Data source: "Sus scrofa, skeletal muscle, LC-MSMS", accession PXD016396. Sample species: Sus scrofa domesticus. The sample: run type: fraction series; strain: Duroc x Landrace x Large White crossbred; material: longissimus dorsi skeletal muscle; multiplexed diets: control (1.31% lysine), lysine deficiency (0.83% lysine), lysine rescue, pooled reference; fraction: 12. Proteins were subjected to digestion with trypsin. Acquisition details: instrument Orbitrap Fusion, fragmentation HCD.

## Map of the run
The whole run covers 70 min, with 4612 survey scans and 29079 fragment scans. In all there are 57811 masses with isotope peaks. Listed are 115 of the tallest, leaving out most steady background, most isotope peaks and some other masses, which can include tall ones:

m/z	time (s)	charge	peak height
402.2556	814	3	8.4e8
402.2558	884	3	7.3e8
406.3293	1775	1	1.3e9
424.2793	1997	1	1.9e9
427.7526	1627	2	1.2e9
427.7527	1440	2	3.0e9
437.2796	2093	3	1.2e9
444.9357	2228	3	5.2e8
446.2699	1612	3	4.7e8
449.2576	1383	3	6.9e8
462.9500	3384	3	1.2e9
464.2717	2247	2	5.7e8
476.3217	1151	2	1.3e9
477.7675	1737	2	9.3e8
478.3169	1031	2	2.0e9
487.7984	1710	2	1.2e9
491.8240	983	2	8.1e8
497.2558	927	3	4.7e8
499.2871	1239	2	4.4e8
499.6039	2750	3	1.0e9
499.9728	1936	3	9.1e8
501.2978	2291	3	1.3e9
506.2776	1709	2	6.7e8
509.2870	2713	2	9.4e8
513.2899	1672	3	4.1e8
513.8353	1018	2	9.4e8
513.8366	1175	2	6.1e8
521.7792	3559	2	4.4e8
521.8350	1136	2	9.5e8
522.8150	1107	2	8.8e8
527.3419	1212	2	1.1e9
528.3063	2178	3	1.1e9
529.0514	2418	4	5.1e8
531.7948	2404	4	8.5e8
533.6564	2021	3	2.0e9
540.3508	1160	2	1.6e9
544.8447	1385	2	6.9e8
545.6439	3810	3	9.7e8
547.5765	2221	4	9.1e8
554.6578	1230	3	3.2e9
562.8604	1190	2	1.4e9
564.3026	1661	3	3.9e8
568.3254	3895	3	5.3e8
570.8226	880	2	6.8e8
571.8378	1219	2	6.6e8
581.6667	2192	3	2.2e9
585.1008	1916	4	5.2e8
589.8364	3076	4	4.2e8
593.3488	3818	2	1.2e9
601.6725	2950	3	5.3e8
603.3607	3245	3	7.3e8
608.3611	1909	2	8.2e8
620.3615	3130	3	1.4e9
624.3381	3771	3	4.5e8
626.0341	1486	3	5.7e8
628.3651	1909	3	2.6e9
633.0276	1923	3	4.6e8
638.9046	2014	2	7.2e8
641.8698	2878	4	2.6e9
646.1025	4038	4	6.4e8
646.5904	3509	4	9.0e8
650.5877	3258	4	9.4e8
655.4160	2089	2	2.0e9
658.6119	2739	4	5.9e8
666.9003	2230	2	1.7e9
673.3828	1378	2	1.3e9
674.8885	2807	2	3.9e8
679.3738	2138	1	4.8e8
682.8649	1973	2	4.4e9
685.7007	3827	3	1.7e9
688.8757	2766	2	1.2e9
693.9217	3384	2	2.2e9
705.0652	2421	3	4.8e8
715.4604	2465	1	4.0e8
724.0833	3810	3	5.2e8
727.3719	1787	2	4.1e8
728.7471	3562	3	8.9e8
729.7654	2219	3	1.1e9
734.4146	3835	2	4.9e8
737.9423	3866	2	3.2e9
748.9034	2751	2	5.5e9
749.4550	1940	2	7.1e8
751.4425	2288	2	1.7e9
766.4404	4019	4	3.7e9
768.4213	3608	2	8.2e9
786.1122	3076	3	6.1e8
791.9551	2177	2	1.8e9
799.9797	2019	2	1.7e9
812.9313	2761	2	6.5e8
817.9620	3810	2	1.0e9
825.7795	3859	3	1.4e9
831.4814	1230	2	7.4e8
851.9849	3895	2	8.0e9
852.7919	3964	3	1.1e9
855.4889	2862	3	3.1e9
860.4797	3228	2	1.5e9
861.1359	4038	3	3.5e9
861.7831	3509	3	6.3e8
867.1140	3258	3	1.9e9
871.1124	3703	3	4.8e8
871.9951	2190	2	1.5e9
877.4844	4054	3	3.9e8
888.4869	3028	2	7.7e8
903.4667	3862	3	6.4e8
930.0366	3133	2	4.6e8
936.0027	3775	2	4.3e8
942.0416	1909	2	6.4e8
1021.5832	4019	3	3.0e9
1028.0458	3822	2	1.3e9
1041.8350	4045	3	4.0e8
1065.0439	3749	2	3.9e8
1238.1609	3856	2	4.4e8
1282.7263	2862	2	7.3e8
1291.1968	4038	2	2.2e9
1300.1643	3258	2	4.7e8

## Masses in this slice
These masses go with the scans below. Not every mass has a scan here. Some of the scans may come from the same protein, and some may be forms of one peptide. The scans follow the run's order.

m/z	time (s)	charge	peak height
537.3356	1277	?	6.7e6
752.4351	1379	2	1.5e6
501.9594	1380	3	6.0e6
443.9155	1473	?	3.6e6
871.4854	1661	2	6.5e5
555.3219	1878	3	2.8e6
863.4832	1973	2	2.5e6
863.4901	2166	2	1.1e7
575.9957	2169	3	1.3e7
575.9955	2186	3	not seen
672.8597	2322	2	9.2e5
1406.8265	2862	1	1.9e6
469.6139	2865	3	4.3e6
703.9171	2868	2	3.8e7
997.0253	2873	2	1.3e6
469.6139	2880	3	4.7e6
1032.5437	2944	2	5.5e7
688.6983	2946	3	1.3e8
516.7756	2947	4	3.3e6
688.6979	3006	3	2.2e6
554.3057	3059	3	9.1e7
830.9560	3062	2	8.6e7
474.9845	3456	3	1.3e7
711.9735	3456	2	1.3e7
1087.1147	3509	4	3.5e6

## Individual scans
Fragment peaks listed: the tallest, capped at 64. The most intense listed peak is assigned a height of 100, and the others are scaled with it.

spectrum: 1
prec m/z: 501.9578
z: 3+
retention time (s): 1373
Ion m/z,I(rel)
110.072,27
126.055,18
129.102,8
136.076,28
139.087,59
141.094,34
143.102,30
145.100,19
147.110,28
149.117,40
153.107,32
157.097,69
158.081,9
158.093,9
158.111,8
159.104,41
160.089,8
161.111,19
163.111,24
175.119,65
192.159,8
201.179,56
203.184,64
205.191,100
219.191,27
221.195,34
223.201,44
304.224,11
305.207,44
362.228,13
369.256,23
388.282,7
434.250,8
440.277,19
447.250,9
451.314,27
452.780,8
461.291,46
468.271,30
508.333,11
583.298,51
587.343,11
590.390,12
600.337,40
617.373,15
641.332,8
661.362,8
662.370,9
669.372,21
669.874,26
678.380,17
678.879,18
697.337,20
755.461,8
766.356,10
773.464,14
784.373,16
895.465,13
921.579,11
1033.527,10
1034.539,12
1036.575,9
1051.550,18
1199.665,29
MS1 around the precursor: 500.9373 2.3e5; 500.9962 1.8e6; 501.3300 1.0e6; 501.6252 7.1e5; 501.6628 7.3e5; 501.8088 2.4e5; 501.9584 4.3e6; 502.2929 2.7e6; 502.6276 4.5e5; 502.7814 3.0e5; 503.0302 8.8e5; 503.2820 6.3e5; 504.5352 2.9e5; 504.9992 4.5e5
Identified fragments:
451.314  y1
921.579  y6
461.291  y6 2+
468.271  b1
583.298  b2
697.337  b4
784.373  b5
452.780  y6-NH3 2+
766.356  b5-H2O
440.277  a1
136.076  imm(Y)
Top hit: [iTRAQ8plex]-YDGGSRIK[iTRAQ8plex] 95%
Protein: Titin (A0A480SN35)

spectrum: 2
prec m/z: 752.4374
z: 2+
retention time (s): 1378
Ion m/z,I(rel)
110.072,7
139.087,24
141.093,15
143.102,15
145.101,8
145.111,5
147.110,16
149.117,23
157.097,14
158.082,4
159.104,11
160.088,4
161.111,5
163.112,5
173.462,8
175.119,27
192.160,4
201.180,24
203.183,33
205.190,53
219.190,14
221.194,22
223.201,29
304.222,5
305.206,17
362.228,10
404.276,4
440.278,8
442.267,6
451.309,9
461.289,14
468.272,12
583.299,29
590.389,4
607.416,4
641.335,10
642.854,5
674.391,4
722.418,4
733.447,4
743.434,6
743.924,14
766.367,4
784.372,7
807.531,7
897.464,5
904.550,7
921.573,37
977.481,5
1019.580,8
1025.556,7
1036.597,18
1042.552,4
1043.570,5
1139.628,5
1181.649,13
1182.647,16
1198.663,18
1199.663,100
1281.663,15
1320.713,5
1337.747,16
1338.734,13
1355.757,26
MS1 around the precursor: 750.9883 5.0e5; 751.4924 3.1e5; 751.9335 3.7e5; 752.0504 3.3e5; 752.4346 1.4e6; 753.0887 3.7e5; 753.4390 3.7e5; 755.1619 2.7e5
The same neutral mass as scan 1, in a different charge state and at about the same time. Shared peaks include that scan's b1, b2, b5, y6 and y6 2+.
Identified fragments:
807.531  y4
921.573  y6
461.289  y6 2+
1036.597  y7
468.272  b1
583.299  b2
784.372  b5
904.550  y6-NH3
766.367  b5-H2O
440.278  a1
743.434  precursor-H2O 2+
743.924  precursor-NH3 2+
Top hit: [iTRAQ8plex]-YDGGSRIK[iTRAQ8plex] 80%; or [iTRAQ8plex]-YDGGSIRK[iTRAQ8plex] 15%
Protein: Titin (A0A480SN35), if the peptide is right

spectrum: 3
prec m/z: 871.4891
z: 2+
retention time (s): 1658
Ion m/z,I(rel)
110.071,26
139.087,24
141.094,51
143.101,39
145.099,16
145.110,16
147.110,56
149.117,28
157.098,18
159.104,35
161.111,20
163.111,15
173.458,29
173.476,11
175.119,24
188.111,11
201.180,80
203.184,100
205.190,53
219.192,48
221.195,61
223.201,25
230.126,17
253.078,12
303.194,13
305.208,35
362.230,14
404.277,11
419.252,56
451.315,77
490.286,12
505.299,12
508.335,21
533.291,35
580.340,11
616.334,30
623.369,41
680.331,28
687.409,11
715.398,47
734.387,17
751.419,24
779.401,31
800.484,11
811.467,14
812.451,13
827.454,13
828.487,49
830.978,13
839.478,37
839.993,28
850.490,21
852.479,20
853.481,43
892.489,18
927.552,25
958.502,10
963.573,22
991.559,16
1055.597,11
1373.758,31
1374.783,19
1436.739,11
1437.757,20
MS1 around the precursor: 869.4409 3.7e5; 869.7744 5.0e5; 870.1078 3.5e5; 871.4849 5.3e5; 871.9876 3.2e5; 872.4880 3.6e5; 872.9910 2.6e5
Identified fragments:
451.315  y1
623.369  y3
751.419  y4
850.490  y5
963.573  y6
419.252  b1
533.291  b2
680.331  b3
779.401  b4
892.489  b5
991.559  b6
734.387  y4-NH3
616.334  b3-CH4SO
715.398  b4-CH4SO
828.487  b5-CH4SO
927.552  b6-CH4SO
505.299  a2
Top hit: [iTRAQ8plex]-NNM[Oxidation]VIVQGDK[iTRAQ8plex] 99%
Protein: Titin (A0A480SN35)

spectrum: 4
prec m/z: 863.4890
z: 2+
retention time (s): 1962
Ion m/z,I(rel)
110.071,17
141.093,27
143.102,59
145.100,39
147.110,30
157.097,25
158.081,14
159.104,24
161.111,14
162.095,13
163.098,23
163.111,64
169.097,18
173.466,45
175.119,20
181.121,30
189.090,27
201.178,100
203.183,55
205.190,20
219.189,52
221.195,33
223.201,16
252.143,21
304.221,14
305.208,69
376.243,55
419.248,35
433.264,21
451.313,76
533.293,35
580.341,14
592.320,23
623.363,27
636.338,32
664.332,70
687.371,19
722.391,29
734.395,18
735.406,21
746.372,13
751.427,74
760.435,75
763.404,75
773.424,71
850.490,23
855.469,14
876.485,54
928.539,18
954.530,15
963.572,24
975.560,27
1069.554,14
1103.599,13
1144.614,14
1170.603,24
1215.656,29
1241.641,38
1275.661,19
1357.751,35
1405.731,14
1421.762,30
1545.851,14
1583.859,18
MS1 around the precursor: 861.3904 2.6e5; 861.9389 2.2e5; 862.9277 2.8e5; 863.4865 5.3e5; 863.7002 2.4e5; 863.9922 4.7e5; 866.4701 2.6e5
Relative to scan 3, this peptide measures about 16.00 Da lighter. The peaks in common include that scan's b1, b2, y1, y3, y4, y5 and y6. Shifted by that mass: that scan's b3 to 664.332, b4 to 763.404, b5 to 876.485, b6 to 975.560.
Identified fragments:
451.313  y1
623.363  y3
751.427  y4
850.490  y5
963.572  y6
419.248  b1
533.293  b2
664.332  b3
763.404  b4
876.485  b5
975.560  b6
1103.599  b7
1275.661  b9
734.395  y4-NH3
746.372  b4-NH3
636.338  a3
735.406  a4
305.208  cleaved tag
Top hit: [iTRAQ8plex]-NNMVIVQGDK[iTRAQ8plex] 99%
Protein: Titin (A0A480SN35)

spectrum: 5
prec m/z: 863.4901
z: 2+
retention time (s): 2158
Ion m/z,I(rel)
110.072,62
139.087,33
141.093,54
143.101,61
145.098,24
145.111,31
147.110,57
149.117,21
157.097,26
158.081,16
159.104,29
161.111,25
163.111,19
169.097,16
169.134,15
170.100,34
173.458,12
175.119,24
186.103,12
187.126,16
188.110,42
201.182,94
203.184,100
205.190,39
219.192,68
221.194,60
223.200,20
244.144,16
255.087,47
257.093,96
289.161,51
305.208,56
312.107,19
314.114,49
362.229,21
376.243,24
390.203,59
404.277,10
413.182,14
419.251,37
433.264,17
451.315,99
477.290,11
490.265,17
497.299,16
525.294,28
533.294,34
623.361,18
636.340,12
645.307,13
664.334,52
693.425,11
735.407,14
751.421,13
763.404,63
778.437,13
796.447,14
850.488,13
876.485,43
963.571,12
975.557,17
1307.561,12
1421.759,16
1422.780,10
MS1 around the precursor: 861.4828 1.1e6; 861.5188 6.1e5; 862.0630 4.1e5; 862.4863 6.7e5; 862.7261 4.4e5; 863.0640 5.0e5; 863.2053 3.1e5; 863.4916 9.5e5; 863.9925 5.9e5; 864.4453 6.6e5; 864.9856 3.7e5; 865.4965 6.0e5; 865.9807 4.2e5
The same precursor as scan 4, but 3 min later. The peaks in common include that scan's b4, b5, b6, y1, y3, y4, y5 and y6.
Identified fragments:
451.315  y1
623.361  y3
751.421  y4
850.488  y5
963.571  y6
419.251  b1
533.294  b2
664.334  b3
763.404  b4
876.485  b5
975.557  b6
636.340  a3
735.407  a4
305.208  cleaved tag
Top hit: [iTRAQ8plex]-NNMVIVQGDK[iTRAQ8plex] 99%
Protein: Titin (A0A480SN35)

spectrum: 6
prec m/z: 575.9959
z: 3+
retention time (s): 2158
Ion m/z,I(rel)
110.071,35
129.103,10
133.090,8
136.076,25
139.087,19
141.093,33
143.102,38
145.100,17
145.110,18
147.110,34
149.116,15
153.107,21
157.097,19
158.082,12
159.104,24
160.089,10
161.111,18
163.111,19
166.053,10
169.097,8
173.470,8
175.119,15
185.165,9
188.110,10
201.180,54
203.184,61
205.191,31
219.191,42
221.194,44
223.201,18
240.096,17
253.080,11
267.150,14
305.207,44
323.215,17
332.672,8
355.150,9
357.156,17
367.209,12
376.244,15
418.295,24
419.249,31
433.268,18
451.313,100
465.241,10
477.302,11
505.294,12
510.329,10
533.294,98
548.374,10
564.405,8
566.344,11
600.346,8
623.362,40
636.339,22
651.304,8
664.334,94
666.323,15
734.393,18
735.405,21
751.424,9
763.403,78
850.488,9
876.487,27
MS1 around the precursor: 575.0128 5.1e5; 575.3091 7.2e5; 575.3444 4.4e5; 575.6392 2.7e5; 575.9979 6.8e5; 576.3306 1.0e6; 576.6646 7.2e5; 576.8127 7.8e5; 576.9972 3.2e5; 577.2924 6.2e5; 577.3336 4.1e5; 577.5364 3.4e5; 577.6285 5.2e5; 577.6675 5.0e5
Same neutral mass as scan 5, at another charge and at about the same time. The peaks in common include scan 5's b2, b3, b4, b5, y1, y3, y4 and y5.
Identified fragments:
451.313  y1
566.344  y2
623.362  y3
751.424  y4
850.488  y5
419.249  b1
533.294  b2
664.334  b3
763.403  b4
876.487  b5
734.393  y4-NH3
367.209  y4-H2O 2+
505.294  a2
636.339  a3
735.405  a4
Top hit: [iTRAQ8plex]-NNMVIVQGDK[iTRAQ8plex] 99%
Protein: Titin (A0A480SN35)

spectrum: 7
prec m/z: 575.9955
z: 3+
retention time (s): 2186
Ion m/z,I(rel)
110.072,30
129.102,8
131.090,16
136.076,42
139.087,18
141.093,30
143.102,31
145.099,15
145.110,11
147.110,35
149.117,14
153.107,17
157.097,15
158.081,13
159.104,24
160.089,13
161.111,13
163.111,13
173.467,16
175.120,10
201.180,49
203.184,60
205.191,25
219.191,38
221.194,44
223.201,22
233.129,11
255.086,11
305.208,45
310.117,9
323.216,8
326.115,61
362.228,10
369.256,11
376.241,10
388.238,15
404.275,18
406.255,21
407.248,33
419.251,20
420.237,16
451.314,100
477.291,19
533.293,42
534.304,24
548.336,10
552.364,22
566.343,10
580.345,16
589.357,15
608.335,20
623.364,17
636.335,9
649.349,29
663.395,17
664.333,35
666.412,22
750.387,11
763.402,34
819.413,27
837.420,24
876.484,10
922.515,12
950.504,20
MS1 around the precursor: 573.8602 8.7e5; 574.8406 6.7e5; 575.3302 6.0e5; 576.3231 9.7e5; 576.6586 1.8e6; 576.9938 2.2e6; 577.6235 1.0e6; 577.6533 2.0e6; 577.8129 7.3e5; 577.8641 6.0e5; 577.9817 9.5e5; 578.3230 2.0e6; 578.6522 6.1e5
The same neutral mass as scan 5, at another charge and at about the same time. The peaks in common include scan 5's b1, b2, b3, b4, b5, y1 and y3.
Identified fragments:
451.314  y1
566.343  y2
623.364  y3
419.251  b1
533.293  b2
664.333  b3
763.402  b4
876.484  b5
636.335  a3
305.208  cleaved tag
Top hit: [iTRAQ8plex]-NNMVIVQGDK[iTRAQ8plex] 99%
Protein: Titin (A0A480SN35)

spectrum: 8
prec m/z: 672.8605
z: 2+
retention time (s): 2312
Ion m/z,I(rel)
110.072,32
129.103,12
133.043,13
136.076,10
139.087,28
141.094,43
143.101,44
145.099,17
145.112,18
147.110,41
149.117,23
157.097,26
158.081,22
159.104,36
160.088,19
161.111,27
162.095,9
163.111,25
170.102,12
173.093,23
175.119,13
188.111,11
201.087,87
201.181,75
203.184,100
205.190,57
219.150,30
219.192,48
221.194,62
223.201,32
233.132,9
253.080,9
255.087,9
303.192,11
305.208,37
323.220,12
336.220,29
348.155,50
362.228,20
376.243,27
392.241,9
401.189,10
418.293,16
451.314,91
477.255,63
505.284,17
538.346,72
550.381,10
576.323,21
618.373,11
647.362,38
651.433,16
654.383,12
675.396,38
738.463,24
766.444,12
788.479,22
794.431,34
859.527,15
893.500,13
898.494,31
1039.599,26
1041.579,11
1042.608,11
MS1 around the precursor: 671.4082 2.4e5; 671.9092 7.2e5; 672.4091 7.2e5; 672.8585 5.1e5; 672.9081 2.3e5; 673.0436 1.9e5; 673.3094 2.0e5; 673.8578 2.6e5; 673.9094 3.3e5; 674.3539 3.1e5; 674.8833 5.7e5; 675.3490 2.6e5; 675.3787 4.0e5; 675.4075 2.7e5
Identified fragments:
451.314  y1
538.346  y2
651.433  y3
738.463  y4
898.494  y5
201.087  b2
348.155  b3
173.093  a2
133.043  imm(C(cam))
Top hit: AEFVC[Carbamidomethyl]SISK[iTRAQ8plex] 99%
Protein: Titin (A0A480SN35)

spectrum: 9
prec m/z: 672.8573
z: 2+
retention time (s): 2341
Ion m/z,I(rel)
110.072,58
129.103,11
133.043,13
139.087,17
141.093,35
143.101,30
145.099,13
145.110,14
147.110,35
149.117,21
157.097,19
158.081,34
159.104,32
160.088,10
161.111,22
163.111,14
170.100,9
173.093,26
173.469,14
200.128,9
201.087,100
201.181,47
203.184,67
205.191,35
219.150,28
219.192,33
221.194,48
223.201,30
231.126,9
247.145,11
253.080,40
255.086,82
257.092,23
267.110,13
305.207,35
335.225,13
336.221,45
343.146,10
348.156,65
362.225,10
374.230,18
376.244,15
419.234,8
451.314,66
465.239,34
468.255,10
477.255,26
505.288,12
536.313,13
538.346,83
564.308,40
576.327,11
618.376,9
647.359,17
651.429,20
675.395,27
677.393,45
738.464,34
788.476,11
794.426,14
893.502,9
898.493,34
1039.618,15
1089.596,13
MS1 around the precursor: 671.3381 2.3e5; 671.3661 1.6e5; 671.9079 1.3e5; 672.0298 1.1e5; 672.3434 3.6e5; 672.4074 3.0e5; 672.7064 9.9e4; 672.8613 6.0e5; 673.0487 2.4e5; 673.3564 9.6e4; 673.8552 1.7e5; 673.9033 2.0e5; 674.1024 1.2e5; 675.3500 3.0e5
Same precursor as scan 8 and at about the same time. Shared peaks include that scan's b2, b3, y1, y2, y3, y4 and y5.
Identified fragments:
451.314  y1
538.346  y2
651.429  y3
738.464  y4
898.493  y5
201.087  b2
348.156  b3
564.308  y7-NH3 2+
173.093  a2
133.043  imm(C(cam))
Top hit: AEFVC[Carbamidomethyl]SISK[iTRAQ8plex] 99%
Protein: Titin (A0A480SN35)

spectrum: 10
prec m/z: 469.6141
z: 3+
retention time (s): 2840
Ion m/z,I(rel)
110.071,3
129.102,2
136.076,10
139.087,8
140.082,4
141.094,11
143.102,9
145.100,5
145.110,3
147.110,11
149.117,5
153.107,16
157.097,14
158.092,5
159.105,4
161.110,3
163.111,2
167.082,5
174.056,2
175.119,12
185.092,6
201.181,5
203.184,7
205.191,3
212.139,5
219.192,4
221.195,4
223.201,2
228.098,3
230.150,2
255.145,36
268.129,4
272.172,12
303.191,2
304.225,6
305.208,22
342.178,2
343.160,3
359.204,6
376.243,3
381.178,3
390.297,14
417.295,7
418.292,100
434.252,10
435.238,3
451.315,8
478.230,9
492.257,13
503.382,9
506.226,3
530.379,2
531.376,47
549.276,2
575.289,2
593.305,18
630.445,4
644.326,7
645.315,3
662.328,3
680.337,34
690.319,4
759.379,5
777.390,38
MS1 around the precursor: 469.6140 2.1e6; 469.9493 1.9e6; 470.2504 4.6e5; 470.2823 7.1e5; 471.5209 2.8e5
Identified fragments:
175.119  y1
272.172  y2
435.238  y3
492.257  y4
593.305  y5
680.337  y6
777.390  y7
531.376  b2
630.445  b3
158.092  y1-NH3
255.145  y2-NH3
575.289  y5-H2O
662.328  y6-H2O
759.379  y7-H2O
503.382  a2
157.097  int(PS-CO)
167.082  int(PS-H2O)
185.092  int(PS)
343.160  int(PSTG)
506.226  int(PSTGY)
136.076  imm(Y)
Top hit: [iTRAQ8plex]-ILVPSTGYPR 99%
Protein: Titin (A0A480SN35)

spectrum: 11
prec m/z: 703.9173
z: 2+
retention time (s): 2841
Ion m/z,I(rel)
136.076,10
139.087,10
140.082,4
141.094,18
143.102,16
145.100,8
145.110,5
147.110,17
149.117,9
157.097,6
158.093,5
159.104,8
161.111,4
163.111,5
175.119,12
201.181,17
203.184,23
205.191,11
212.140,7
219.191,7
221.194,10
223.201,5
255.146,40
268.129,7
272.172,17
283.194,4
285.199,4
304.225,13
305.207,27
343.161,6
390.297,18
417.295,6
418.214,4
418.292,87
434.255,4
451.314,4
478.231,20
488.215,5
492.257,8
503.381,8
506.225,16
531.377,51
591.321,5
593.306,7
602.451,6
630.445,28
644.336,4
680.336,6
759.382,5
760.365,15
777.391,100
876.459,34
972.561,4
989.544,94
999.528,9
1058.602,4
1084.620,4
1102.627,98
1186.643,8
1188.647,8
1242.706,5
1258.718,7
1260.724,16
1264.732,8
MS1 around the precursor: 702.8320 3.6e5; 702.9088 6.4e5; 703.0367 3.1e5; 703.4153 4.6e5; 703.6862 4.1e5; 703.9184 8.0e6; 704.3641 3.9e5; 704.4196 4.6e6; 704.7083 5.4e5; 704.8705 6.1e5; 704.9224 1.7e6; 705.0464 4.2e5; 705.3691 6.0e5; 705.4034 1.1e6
Same neutral mass as scan 10, in a different charge state and at about the same time. Shared peaks include scan 10's b2, b3, y1, y2, y4, y5, y6 and y7.
Identified fragments:
175.119  y1
272.172  y2
492.257  y4
593.306  y5
680.336  y6
777.391  y7
876.459  y8
989.544  y9
531.377  b2
630.445  b3
158.093  y1-NH3
255.146  y2-NH3
759.382  y7-H2O
760.365  y7-NH3
602.451  a3
343.161  int(PSTG)
506.225  int(PSTGY)
136.076  imm(Y)
Top hit: [iTRAQ8plex]-ILVPSTGYPR 99%
Protein: Titin (A0A480SN35)

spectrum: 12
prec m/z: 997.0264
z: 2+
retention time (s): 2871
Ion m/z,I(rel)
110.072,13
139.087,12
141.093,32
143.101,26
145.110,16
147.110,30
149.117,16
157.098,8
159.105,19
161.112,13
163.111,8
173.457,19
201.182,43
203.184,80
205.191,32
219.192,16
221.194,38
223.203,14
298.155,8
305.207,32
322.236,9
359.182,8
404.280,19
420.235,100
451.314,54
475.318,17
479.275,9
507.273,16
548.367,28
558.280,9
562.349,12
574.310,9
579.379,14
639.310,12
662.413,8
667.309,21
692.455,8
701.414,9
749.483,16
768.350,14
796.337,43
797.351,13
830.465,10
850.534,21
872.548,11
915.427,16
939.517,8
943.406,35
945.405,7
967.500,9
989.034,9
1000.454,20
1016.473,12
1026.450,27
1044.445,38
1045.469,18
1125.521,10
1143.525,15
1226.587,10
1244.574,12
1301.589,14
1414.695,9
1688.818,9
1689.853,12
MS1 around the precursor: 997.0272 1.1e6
Identified fragments:
451.314  y1
579.379  y2
692.455  y3
749.483  y4
850.534  y5
420.235  b1
507.273  b2
667.309  b3
796.337  b4
943.406  b5
1044.445  b6
1143.525  b7
1244.574  b8
1301.589  b9
1414.695  b10
562.349  y2-NH3
1026.450  b6-H2O
1125.521  b7-H2O
1226.587  b8-H2O
479.275  a2
639.310  a3
768.350  a4
Top hit: [iTRAQ8plex]-DSC[Carbamidomethyl]EFTVTGLQK[iTRAQ8plex] 99%
Protein: Titin (A0A480SN35)

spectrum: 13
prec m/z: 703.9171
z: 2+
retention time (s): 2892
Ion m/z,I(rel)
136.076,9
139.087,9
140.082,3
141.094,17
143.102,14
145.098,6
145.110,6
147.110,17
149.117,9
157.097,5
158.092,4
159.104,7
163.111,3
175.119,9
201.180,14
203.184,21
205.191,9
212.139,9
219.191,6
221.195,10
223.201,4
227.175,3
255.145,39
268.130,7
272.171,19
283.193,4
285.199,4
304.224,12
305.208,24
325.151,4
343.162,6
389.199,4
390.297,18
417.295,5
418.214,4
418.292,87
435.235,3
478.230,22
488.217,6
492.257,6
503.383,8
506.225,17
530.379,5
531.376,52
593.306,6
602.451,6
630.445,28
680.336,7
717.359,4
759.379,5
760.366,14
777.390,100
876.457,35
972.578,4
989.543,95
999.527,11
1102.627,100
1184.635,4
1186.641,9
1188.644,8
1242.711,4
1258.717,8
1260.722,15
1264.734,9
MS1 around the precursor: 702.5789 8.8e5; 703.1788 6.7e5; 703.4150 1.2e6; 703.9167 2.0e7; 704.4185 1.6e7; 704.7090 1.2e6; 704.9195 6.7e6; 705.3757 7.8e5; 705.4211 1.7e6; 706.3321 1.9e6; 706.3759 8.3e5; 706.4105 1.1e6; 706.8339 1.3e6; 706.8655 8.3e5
Same precursor as scan 11. Shared peaks include that scan's y1, y2, y4, y5, y6, y7, y8 and y9.
Identified fragments:
175.119  y1
272.171  y2
435.235  y3
492.257  y4
593.306  y5
680.336  y6
777.390  y7
389.199  y7 2+
876.457  y8
989.543  y9
531.376  b2
630.445  b3
158.092  y1-NH3
255.145  y2-NH3
759.379  y7-H2O
760.366  y7-NH3
503.383  a2
602.451  a3
343.162  int(PSTG)
506.225  int(PSTGY)
136.076  imm(Y)
Top hit: [iTRAQ8plex]-ILVPSTGYPR 99%
Protein: Titin (A0A480SN35)

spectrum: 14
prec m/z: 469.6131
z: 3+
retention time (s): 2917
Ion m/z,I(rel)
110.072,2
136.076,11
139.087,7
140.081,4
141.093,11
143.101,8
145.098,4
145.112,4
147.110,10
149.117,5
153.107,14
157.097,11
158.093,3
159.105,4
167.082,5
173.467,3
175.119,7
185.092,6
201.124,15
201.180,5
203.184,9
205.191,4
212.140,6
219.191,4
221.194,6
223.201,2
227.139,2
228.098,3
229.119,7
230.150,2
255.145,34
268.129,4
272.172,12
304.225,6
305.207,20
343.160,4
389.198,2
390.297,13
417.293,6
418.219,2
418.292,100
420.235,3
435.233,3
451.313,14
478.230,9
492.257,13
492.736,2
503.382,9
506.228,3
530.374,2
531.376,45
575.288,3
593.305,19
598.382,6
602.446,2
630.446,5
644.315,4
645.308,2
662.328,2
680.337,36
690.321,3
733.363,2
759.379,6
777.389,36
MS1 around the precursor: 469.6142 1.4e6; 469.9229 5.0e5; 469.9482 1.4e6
The same neutral mass as scan 13, at another charge and at about the same time. Shared peaks include that scan's y1, y2, y3, y4, y5, y6, y7 and y7 2+.
Identified fragments:
175.119  y1
272.172  y2
435.233  y3
492.257  y4
593.305  y5
680.337  y6
777.389  y7
389.198  y7 2+
531.376  b2
630.446  b3
158.093  y1-NH3
255.145  y2-NH3
662.328  y6-H2O
759.379  y7-H2O
503.382  a2
157.097  int(PS-CO)
167.082  int(PS-H2O)
185.092  int(PS)
343.160  int(PSTG)
506.228  int(PSTGY)
136.076  imm(Y)
Top hit: [iTRAQ8plex]-ILVPSTGYPR 99%
Protein: Titin (A0A480SN35)

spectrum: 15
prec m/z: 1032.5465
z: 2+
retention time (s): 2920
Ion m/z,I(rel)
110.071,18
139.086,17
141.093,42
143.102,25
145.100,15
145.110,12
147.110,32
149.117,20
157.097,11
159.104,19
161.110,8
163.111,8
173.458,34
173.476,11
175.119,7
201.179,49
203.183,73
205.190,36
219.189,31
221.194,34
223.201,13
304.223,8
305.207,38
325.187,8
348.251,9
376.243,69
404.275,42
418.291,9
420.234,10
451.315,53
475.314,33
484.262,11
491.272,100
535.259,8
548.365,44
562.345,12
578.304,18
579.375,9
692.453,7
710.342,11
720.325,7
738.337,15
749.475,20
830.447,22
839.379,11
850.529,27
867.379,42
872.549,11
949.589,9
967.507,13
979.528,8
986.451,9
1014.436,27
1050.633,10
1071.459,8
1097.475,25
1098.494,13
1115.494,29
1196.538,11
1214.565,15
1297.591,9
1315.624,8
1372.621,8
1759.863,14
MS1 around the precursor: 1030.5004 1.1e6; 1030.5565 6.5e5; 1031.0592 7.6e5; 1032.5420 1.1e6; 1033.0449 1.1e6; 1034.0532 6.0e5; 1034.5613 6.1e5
Against scan 12, this peptide measures about 71.04 Da heavier. Recurring here: that scan's y1, y2, y3, y4 and y5. Shifted by that mass: that scan's b1 to 491.272 (b2 here), b2 to 578.304 (b3 here), b3 to 738.337 (b4 here), b4 to 867.379 (b5 here), b5 to 1014.436 (b6 here).
Identified fragments:
451.315  y1
579.375  y2
692.453  y3
749.475  y4
850.529  y5
949.589  y6
1050.633  y7
376.243  b1
491.272  b2
578.304  b3
738.337  b4
867.379  b5
1014.436  b6
1115.494  b7
1214.565  b8
1315.624  b9
1372.621  b10
562.345  y2-NH3
720.325  b4-H2O
1097.475  b7-H2O
1196.538  b8-H2O
1297.591  b9-H2O
348.251  a1
710.342  a4
839.379  a5
986.451  a6
Top hit: [iTRAQ8plex]-ADSC[Carbamidomethyl]EFTVTGLQK[iTRAQ8plex] 99%
Protein: Titin (A0A480SN35)

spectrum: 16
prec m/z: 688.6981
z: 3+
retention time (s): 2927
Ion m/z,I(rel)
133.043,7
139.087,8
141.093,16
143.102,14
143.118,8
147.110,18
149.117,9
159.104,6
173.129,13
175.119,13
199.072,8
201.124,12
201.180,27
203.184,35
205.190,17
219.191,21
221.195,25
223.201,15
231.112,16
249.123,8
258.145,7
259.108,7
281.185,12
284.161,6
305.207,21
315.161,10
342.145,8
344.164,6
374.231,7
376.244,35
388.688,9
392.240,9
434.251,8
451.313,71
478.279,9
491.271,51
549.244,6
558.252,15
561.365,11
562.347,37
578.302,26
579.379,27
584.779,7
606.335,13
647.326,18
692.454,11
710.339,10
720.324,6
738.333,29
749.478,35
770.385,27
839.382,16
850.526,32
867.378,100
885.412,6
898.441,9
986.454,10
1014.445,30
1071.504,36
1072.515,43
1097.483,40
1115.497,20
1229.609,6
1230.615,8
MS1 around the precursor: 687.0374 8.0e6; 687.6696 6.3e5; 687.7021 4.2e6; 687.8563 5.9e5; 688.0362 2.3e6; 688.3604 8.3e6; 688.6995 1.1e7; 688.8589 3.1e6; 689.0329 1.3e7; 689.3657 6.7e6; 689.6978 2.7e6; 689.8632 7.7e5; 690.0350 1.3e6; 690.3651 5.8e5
The same neutral mass as scan 15, in a different charge state and at about the same time. Shared peaks include scan 15's b5, b6, b7, y1, y2, y3, y4 and y5.
Identified fragments:
451.313  y1
579.379  y2
692.454  y3
749.478  y4
850.526  y5
376.244  b1
491.271  b2
578.302  b3
738.333  b4
867.378  b5
1014.445  b6
1115.497  b7
561.365  y2-H2O
562.347  y2-NH3
720.324  b4-H2O
1097.483  b7-H2O
710.339  a4
839.382  a5
986.454  a6
173.129  int(TV-CO)
201.124  int(TV)
231.112  int(FT-H2O)
249.123  int(FT)
258.145  int(VTG)
133.043  imm(C(cam))
Top hit: [iTRAQ8plex]-ADSC[Carbamidomethyl]EFTVTGLQK[iTRAQ8plex] 99%
Protein: Titin (A0A480SN35)

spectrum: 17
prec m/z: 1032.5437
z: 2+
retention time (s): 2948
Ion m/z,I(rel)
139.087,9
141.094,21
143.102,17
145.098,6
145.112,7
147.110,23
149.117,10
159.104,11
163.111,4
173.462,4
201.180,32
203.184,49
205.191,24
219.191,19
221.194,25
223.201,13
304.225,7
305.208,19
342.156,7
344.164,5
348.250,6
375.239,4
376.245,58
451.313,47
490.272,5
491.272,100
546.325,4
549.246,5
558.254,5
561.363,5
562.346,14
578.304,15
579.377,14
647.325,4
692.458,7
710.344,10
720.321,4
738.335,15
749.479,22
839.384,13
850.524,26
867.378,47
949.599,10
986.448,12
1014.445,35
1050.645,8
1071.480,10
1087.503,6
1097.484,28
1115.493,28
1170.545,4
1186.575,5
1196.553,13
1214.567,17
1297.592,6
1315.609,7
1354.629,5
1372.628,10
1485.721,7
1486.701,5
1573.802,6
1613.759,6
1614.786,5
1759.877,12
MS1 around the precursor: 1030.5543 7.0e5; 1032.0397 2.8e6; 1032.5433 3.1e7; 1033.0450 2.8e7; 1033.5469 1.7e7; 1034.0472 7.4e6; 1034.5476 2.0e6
Same neutral mass as scan 16, in a different charge state and at about the same time. Shared peaks include scan 16's b5, b6, b7, y1, y2, y3, y4 and y5.
Identified fragments:
451.313  y1
579.377  y2
692.458  y3
749.479  y4
850.524  y5
949.599  y6
1050.645  y7
1573.802  y11
376.245  b1
491.272  b2
578.304  b3
738.335  b4
867.378  b5
1014.445  b6
1115.493  b7
1214.567  b8
1315.609  b9
1372.628  b10
1485.721  b11
1613.759  b12
561.363  y2-H2O
562.346  y2-NH3
720.321  b4-H2O
1097.484  b7-H2O
1196.553  b8-H2O
1297.592  b9-H2O
1354.629  b10-H2O
348.250  a1
710.344  a4
839.384  a5
986.448  a6
1087.503  a7
Top hit: [iTRAQ8plex]-ADSC[Carbamidomethyl]EFTVTGLQK[iTRAQ8plex] 99%
Protein: Titin (A0A480SN35)

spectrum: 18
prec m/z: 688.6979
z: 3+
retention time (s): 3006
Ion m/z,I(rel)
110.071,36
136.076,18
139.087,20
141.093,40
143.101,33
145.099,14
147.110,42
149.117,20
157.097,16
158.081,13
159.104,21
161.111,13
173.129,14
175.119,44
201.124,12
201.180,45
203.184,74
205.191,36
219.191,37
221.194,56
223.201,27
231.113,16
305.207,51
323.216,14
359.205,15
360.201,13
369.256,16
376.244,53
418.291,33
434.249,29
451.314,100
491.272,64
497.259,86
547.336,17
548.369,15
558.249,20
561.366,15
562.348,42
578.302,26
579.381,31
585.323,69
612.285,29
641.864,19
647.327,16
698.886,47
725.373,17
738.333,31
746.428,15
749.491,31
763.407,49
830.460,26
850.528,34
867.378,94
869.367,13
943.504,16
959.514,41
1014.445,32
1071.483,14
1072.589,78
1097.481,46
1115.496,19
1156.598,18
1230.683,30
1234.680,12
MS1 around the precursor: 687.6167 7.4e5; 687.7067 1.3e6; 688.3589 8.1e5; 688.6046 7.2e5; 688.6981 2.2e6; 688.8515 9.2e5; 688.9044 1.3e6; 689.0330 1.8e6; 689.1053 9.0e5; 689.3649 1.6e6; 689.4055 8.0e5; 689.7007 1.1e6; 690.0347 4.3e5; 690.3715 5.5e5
The same precursor as scan 16. Recurring here: scan 16's b4, b5, b6, b7, y1, y2, y4 and y5.
Identified fragments:
451.314  y1
579.381  y2
749.491  y4
850.528  y5
376.244  b1
491.272  b2
578.302  b3
738.333  b4
867.378  b5
1014.445  b6
1115.496  b7
561.366  y2-H2O
562.348  y2-NH3
1097.481  b7-H2O
Top hit: [iTRAQ8plex]-ADSC[Carbamidomethyl]EFTVTGLQK[iTRAQ8plex] 99%
Protein: Titin (A0A480SN35)

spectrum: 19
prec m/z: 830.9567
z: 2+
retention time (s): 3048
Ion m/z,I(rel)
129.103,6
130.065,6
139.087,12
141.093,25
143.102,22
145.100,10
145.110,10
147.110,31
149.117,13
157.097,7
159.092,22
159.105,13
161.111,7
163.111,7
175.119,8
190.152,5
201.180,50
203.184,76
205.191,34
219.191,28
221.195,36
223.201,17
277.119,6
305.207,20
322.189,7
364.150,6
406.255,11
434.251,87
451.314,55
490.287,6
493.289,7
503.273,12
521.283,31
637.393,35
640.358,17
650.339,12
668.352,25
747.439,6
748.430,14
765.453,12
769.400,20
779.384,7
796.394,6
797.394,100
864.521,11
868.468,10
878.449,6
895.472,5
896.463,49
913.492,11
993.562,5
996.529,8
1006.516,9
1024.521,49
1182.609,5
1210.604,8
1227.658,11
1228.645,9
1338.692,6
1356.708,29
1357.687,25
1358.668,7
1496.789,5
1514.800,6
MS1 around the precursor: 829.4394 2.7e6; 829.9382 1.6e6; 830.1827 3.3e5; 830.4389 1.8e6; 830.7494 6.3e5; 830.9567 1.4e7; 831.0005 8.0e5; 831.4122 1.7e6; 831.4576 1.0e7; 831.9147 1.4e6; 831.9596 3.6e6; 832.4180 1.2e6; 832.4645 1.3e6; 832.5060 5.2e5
Identified fragments:
451.314  y1
637.393  y2
765.453  y3
864.521  y4
993.562  y5
1227.658  y7
434.251  b1
521.283  b2
668.352  b3
797.394  b4
896.463  b5
1024.521  b6
1210.604  b7
747.439  y3-H2O
748.430  y3-NH3
503.273  b2-H2O
650.339  b3-H2O
779.384  b4-H2O
878.449  b5-H2O
1006.516  b6-H2O
406.255  a1
493.289  a2
640.358  a3
769.400  a4
868.468  a5
996.529  a6
1182.609  a7
277.119  int(FE)
364.150  int(SFE)
159.092  imm(W)
Top hit: [iTRAQ8plex]-ESFEVQWK[iTRAQ8plex] 99%
Protein: Titin (A0A480SN35)

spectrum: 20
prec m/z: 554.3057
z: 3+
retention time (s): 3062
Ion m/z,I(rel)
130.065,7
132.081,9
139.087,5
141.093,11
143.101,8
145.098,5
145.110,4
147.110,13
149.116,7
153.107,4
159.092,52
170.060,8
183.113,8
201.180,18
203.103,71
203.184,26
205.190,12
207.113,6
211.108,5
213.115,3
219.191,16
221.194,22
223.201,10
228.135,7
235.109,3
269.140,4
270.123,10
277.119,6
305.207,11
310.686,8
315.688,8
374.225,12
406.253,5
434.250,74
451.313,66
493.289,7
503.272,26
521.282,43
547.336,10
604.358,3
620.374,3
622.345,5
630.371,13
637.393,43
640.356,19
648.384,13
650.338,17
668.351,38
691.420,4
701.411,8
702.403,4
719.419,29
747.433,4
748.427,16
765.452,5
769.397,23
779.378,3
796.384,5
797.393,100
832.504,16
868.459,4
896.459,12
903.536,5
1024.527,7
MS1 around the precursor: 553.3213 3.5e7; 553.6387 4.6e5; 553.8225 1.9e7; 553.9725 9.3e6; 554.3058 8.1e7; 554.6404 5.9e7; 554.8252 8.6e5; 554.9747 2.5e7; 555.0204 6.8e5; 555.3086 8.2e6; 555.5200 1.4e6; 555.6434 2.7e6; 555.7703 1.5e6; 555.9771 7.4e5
The same neutral mass as scan 19, at another charge and at about the same time. Recurring here: that scan's b2, b3, b4, b5, b6, y1, y2 and y3.
Identified fragments:
451.313  y1
637.393  y2
765.452  y3
434.250  b1
521.282  b2
668.351  b3
797.393  b4
896.459  b5
1024.527  b6
310.686  y2-NH3 2+
748.427  y3-NH3
503.272  b2-H2O
650.338  b3-H2O
779.378  b4-H2O
406.253  a1
493.289  a2
640.356  a3
769.397  a4
228.135  int(VQ)
277.119  int(FE)
159.092  imm(W)
Top hit: [iTRAQ8plex]-ESFEVQWK[iTRAQ8plex] 99%
Protein: Titin (A0A480SN35)

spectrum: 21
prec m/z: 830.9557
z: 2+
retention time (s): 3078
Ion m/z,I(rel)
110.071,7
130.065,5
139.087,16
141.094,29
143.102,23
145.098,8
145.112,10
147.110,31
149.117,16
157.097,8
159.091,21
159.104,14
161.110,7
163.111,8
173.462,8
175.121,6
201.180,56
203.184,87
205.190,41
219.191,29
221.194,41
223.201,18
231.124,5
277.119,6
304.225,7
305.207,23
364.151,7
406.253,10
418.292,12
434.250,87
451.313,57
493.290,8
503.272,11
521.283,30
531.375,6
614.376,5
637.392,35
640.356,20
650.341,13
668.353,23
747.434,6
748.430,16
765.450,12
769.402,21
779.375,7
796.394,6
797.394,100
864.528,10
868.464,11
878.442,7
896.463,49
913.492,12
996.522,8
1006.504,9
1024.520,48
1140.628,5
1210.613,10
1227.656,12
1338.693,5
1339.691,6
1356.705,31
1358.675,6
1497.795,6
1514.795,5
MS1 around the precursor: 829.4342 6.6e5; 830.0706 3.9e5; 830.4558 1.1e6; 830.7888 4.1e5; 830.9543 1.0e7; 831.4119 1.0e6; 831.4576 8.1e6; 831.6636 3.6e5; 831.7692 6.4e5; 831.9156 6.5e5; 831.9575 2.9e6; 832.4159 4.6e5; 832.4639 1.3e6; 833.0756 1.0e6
Same neutral mass as scan 20, in a different charge state and at about the same time. Shared peaks include scan 20's b2, b3, b4, b5, b6, y1, y2 and y3.
Identified fragments:
451.313  y1
637.392  y2
765.450  y3
864.528  y4
1140.628  y6
1227.656  y7
434.250  b1
521.283  b2
668.353  b3
797.394  b4
896.463  b5
1024.520  b6
1210.613  b7
748.430  y3-NH3
503.272  b2-H2O
650.341  b3-H2O
779.375  b4-H2O
878.442  b5-H2O
1006.504  b6-H2O
406.253  a1
493.290  a2
640.356  a3
769.402  a4
868.464  a5
996.522  a6
277.119  int(FE)
159.091  imm(W)
Top hit: [iTRAQ8plex]-ESFEVQWK[iTRAQ8plex] 99%
Protein: Titin (A0A480SN35)

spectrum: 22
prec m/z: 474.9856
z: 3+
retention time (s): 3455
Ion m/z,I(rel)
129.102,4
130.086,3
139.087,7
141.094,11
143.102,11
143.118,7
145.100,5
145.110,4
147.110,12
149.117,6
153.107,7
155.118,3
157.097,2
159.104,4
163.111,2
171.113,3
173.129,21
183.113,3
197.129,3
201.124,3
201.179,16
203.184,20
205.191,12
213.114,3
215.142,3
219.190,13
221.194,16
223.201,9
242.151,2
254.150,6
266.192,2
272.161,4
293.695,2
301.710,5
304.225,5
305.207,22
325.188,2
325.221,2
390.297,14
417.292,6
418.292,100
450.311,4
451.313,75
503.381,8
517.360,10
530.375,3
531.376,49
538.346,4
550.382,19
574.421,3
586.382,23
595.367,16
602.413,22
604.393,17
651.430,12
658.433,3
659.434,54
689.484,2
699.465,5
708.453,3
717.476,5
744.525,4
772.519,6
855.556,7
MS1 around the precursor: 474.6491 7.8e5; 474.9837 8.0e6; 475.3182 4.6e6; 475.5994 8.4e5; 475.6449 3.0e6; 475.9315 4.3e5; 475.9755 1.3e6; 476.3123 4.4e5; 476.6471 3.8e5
Identified fragments:
451.313  y1
550.382  y2
651.430  y3
418.292  b1
531.376  b2
602.413  b3
659.434  b4
772.519  b5
855.556  b6-H2O
390.297  a1
503.381  a2
574.421  a3
744.525  a5
143.118  int(GL-CO)
171.113  int(GL)
254.150  int(GLT-H2O)
272.161  int(GLT)
Top hit: [iTRAQ8plex]-LLAGLTVK[iTRAQ8plex] 99%
Protein: Titin (A0A480SN35)

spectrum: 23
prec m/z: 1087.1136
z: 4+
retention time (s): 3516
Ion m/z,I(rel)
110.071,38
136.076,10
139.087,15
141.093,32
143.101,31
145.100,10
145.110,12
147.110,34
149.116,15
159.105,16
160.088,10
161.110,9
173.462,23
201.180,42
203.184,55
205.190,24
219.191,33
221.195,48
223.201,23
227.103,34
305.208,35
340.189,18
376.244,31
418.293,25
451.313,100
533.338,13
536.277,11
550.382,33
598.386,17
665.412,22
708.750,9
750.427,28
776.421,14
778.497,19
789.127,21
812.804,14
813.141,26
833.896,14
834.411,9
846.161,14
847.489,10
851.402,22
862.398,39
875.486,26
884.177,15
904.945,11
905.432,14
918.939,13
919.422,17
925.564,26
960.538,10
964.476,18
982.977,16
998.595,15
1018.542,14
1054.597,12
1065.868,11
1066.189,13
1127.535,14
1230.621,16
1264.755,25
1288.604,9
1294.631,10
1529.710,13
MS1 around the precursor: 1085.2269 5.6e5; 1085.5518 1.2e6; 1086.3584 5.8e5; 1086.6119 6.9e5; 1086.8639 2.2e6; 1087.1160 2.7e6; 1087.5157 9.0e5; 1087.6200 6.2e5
Identified fragments:
451.313  y1
550.382  y2
665.412  y3
778.497  y4
925.564  y5
1264.755  y8
418.293  b1
533.338  b5 2+
708.750  b12 3+
789.127  b14 3+
812.804  b15 3+
884.177  b17 3+
960.538  b19 3+
305.208  cleaved tag
813.141  b15 3+ iso1
Top hit: [iTRAQ8plex]-LGASK[iTRAQ8plex]PSK[iTRAQ8plex]PTDEIQAVDTQEAPEIFLDVK[iTRAQ8plex] selected as M+2 85%
Protein: Titin (A0A480SN35)

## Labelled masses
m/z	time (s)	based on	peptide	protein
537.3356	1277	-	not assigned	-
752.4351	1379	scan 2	[iTRAQ8plex]-YDGGSRIK[iTRAQ8plex] (uncertain)	Titin (A0A480SN35), if the peptide is right
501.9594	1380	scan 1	[iTRAQ8plex]-YDGGSRIK[iTRAQ8plex]	Titin (A0A480SN35)
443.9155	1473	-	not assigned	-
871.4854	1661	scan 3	[iTRAQ8plex]-NNM[Oxidation]VIVQGDK[iTRAQ8plex]	Titin (A0A480SN35)
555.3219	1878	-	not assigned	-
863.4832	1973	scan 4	[iTRAQ8plex]-NNMVIVQGDK[iTRAQ8plex]	Titin (A0A480SN35)
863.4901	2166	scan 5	[iTRAQ8plex]-NNMVIVQGDK[iTRAQ8plex]	Titin (A0A480SN35)
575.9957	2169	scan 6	[iTRAQ8plex]-NNMVIVQGDK[iTRAQ8plex]	Titin (A0A480SN35)
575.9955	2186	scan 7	[iTRAQ8plex]-NNMVIVQGDK[iTRAQ8plex]	Titin (A0A480SN35)
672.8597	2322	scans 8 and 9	AEFVC[Carbamidomethyl]SISK[iTRAQ8plex]	Titin (A0A480SN35)
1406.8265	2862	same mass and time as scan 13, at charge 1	[iTRAQ8plex]-ILVPSTGYPR	Titin (A0A480SN35)
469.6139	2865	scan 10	[iTRAQ8plex]-ILVPSTGYPR	Titin (A0A480SN35)
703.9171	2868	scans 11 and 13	[iTRAQ8plex]-ILVPSTGYPR	Titin (A0A480SN35)
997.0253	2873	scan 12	[iTRAQ8plex]-DSC[Carbamidomethyl]EFTVTGLQK[iTRAQ8plex]	Titin (A0A480SN35)
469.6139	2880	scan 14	[iTRAQ8plex]-ILVPSTGYPR	Titin (A0A480SN35)
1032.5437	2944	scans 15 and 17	[iTRAQ8plex]-ADSC[Carbamidomethyl]EFTVTGLQK[iTRAQ8plex]	Titin (A0A480SN35)
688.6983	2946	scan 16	[iTRAQ8plex]-ADSC[Carbamidomethyl]EFTVTGLQK[iTRAQ8plex]	Titin (A0A480SN35)
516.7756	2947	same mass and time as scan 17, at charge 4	[iTRAQ8plex]-ADSC[Carbamidomethyl]EFTVTGLQK[iTRAQ8plex]	Titin (A0A480SN35)
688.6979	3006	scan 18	[iTRAQ8plex]-ADSC[Carbamidomethyl]EFTVTGLQK[iTRAQ8plex]	Titin (A0A480SN35)
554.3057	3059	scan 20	[iTRAQ8plex]-ESFEVQWK[iTRAQ8plex]	Titin (A0A480SN35)
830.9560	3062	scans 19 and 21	[iTRAQ8plex]-ESFEVQWK[iTRAQ8plex]	Titin (A0A480SN35)
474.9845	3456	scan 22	[iTRAQ8plex]-LLAGLTVK[iTRAQ8plex]	Titin (A0A480SN35)
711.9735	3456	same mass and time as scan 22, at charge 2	[iTRAQ8plex]-LLAGLTVK[iTRAQ8plex]	Titin (A0A480SN35)
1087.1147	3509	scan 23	[iTRAQ8plex]-LGASK[iTRAQ8plex]PSK[iTRAQ8plex]PTDEIQAVDTQEAPEIFLDVK[iTRAQ8plex] selected as M+2	Titin (A0A480SN35)

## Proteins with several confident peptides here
- Scans 1, 3, 4, 5, 6, 7, 8, 9, 10, 11, 12, 13, 14, 15, 16, 17, 18, 19, 20, 21, 22 and 23: 9 peptides of Titin (A0A480SN35). These scans cover residues 7344-7360, 7722-7731, 7918-7930, 8189-8198, 8388-8395 and 8442-8478 of its 28113 residues. Scan 2 may belong here too.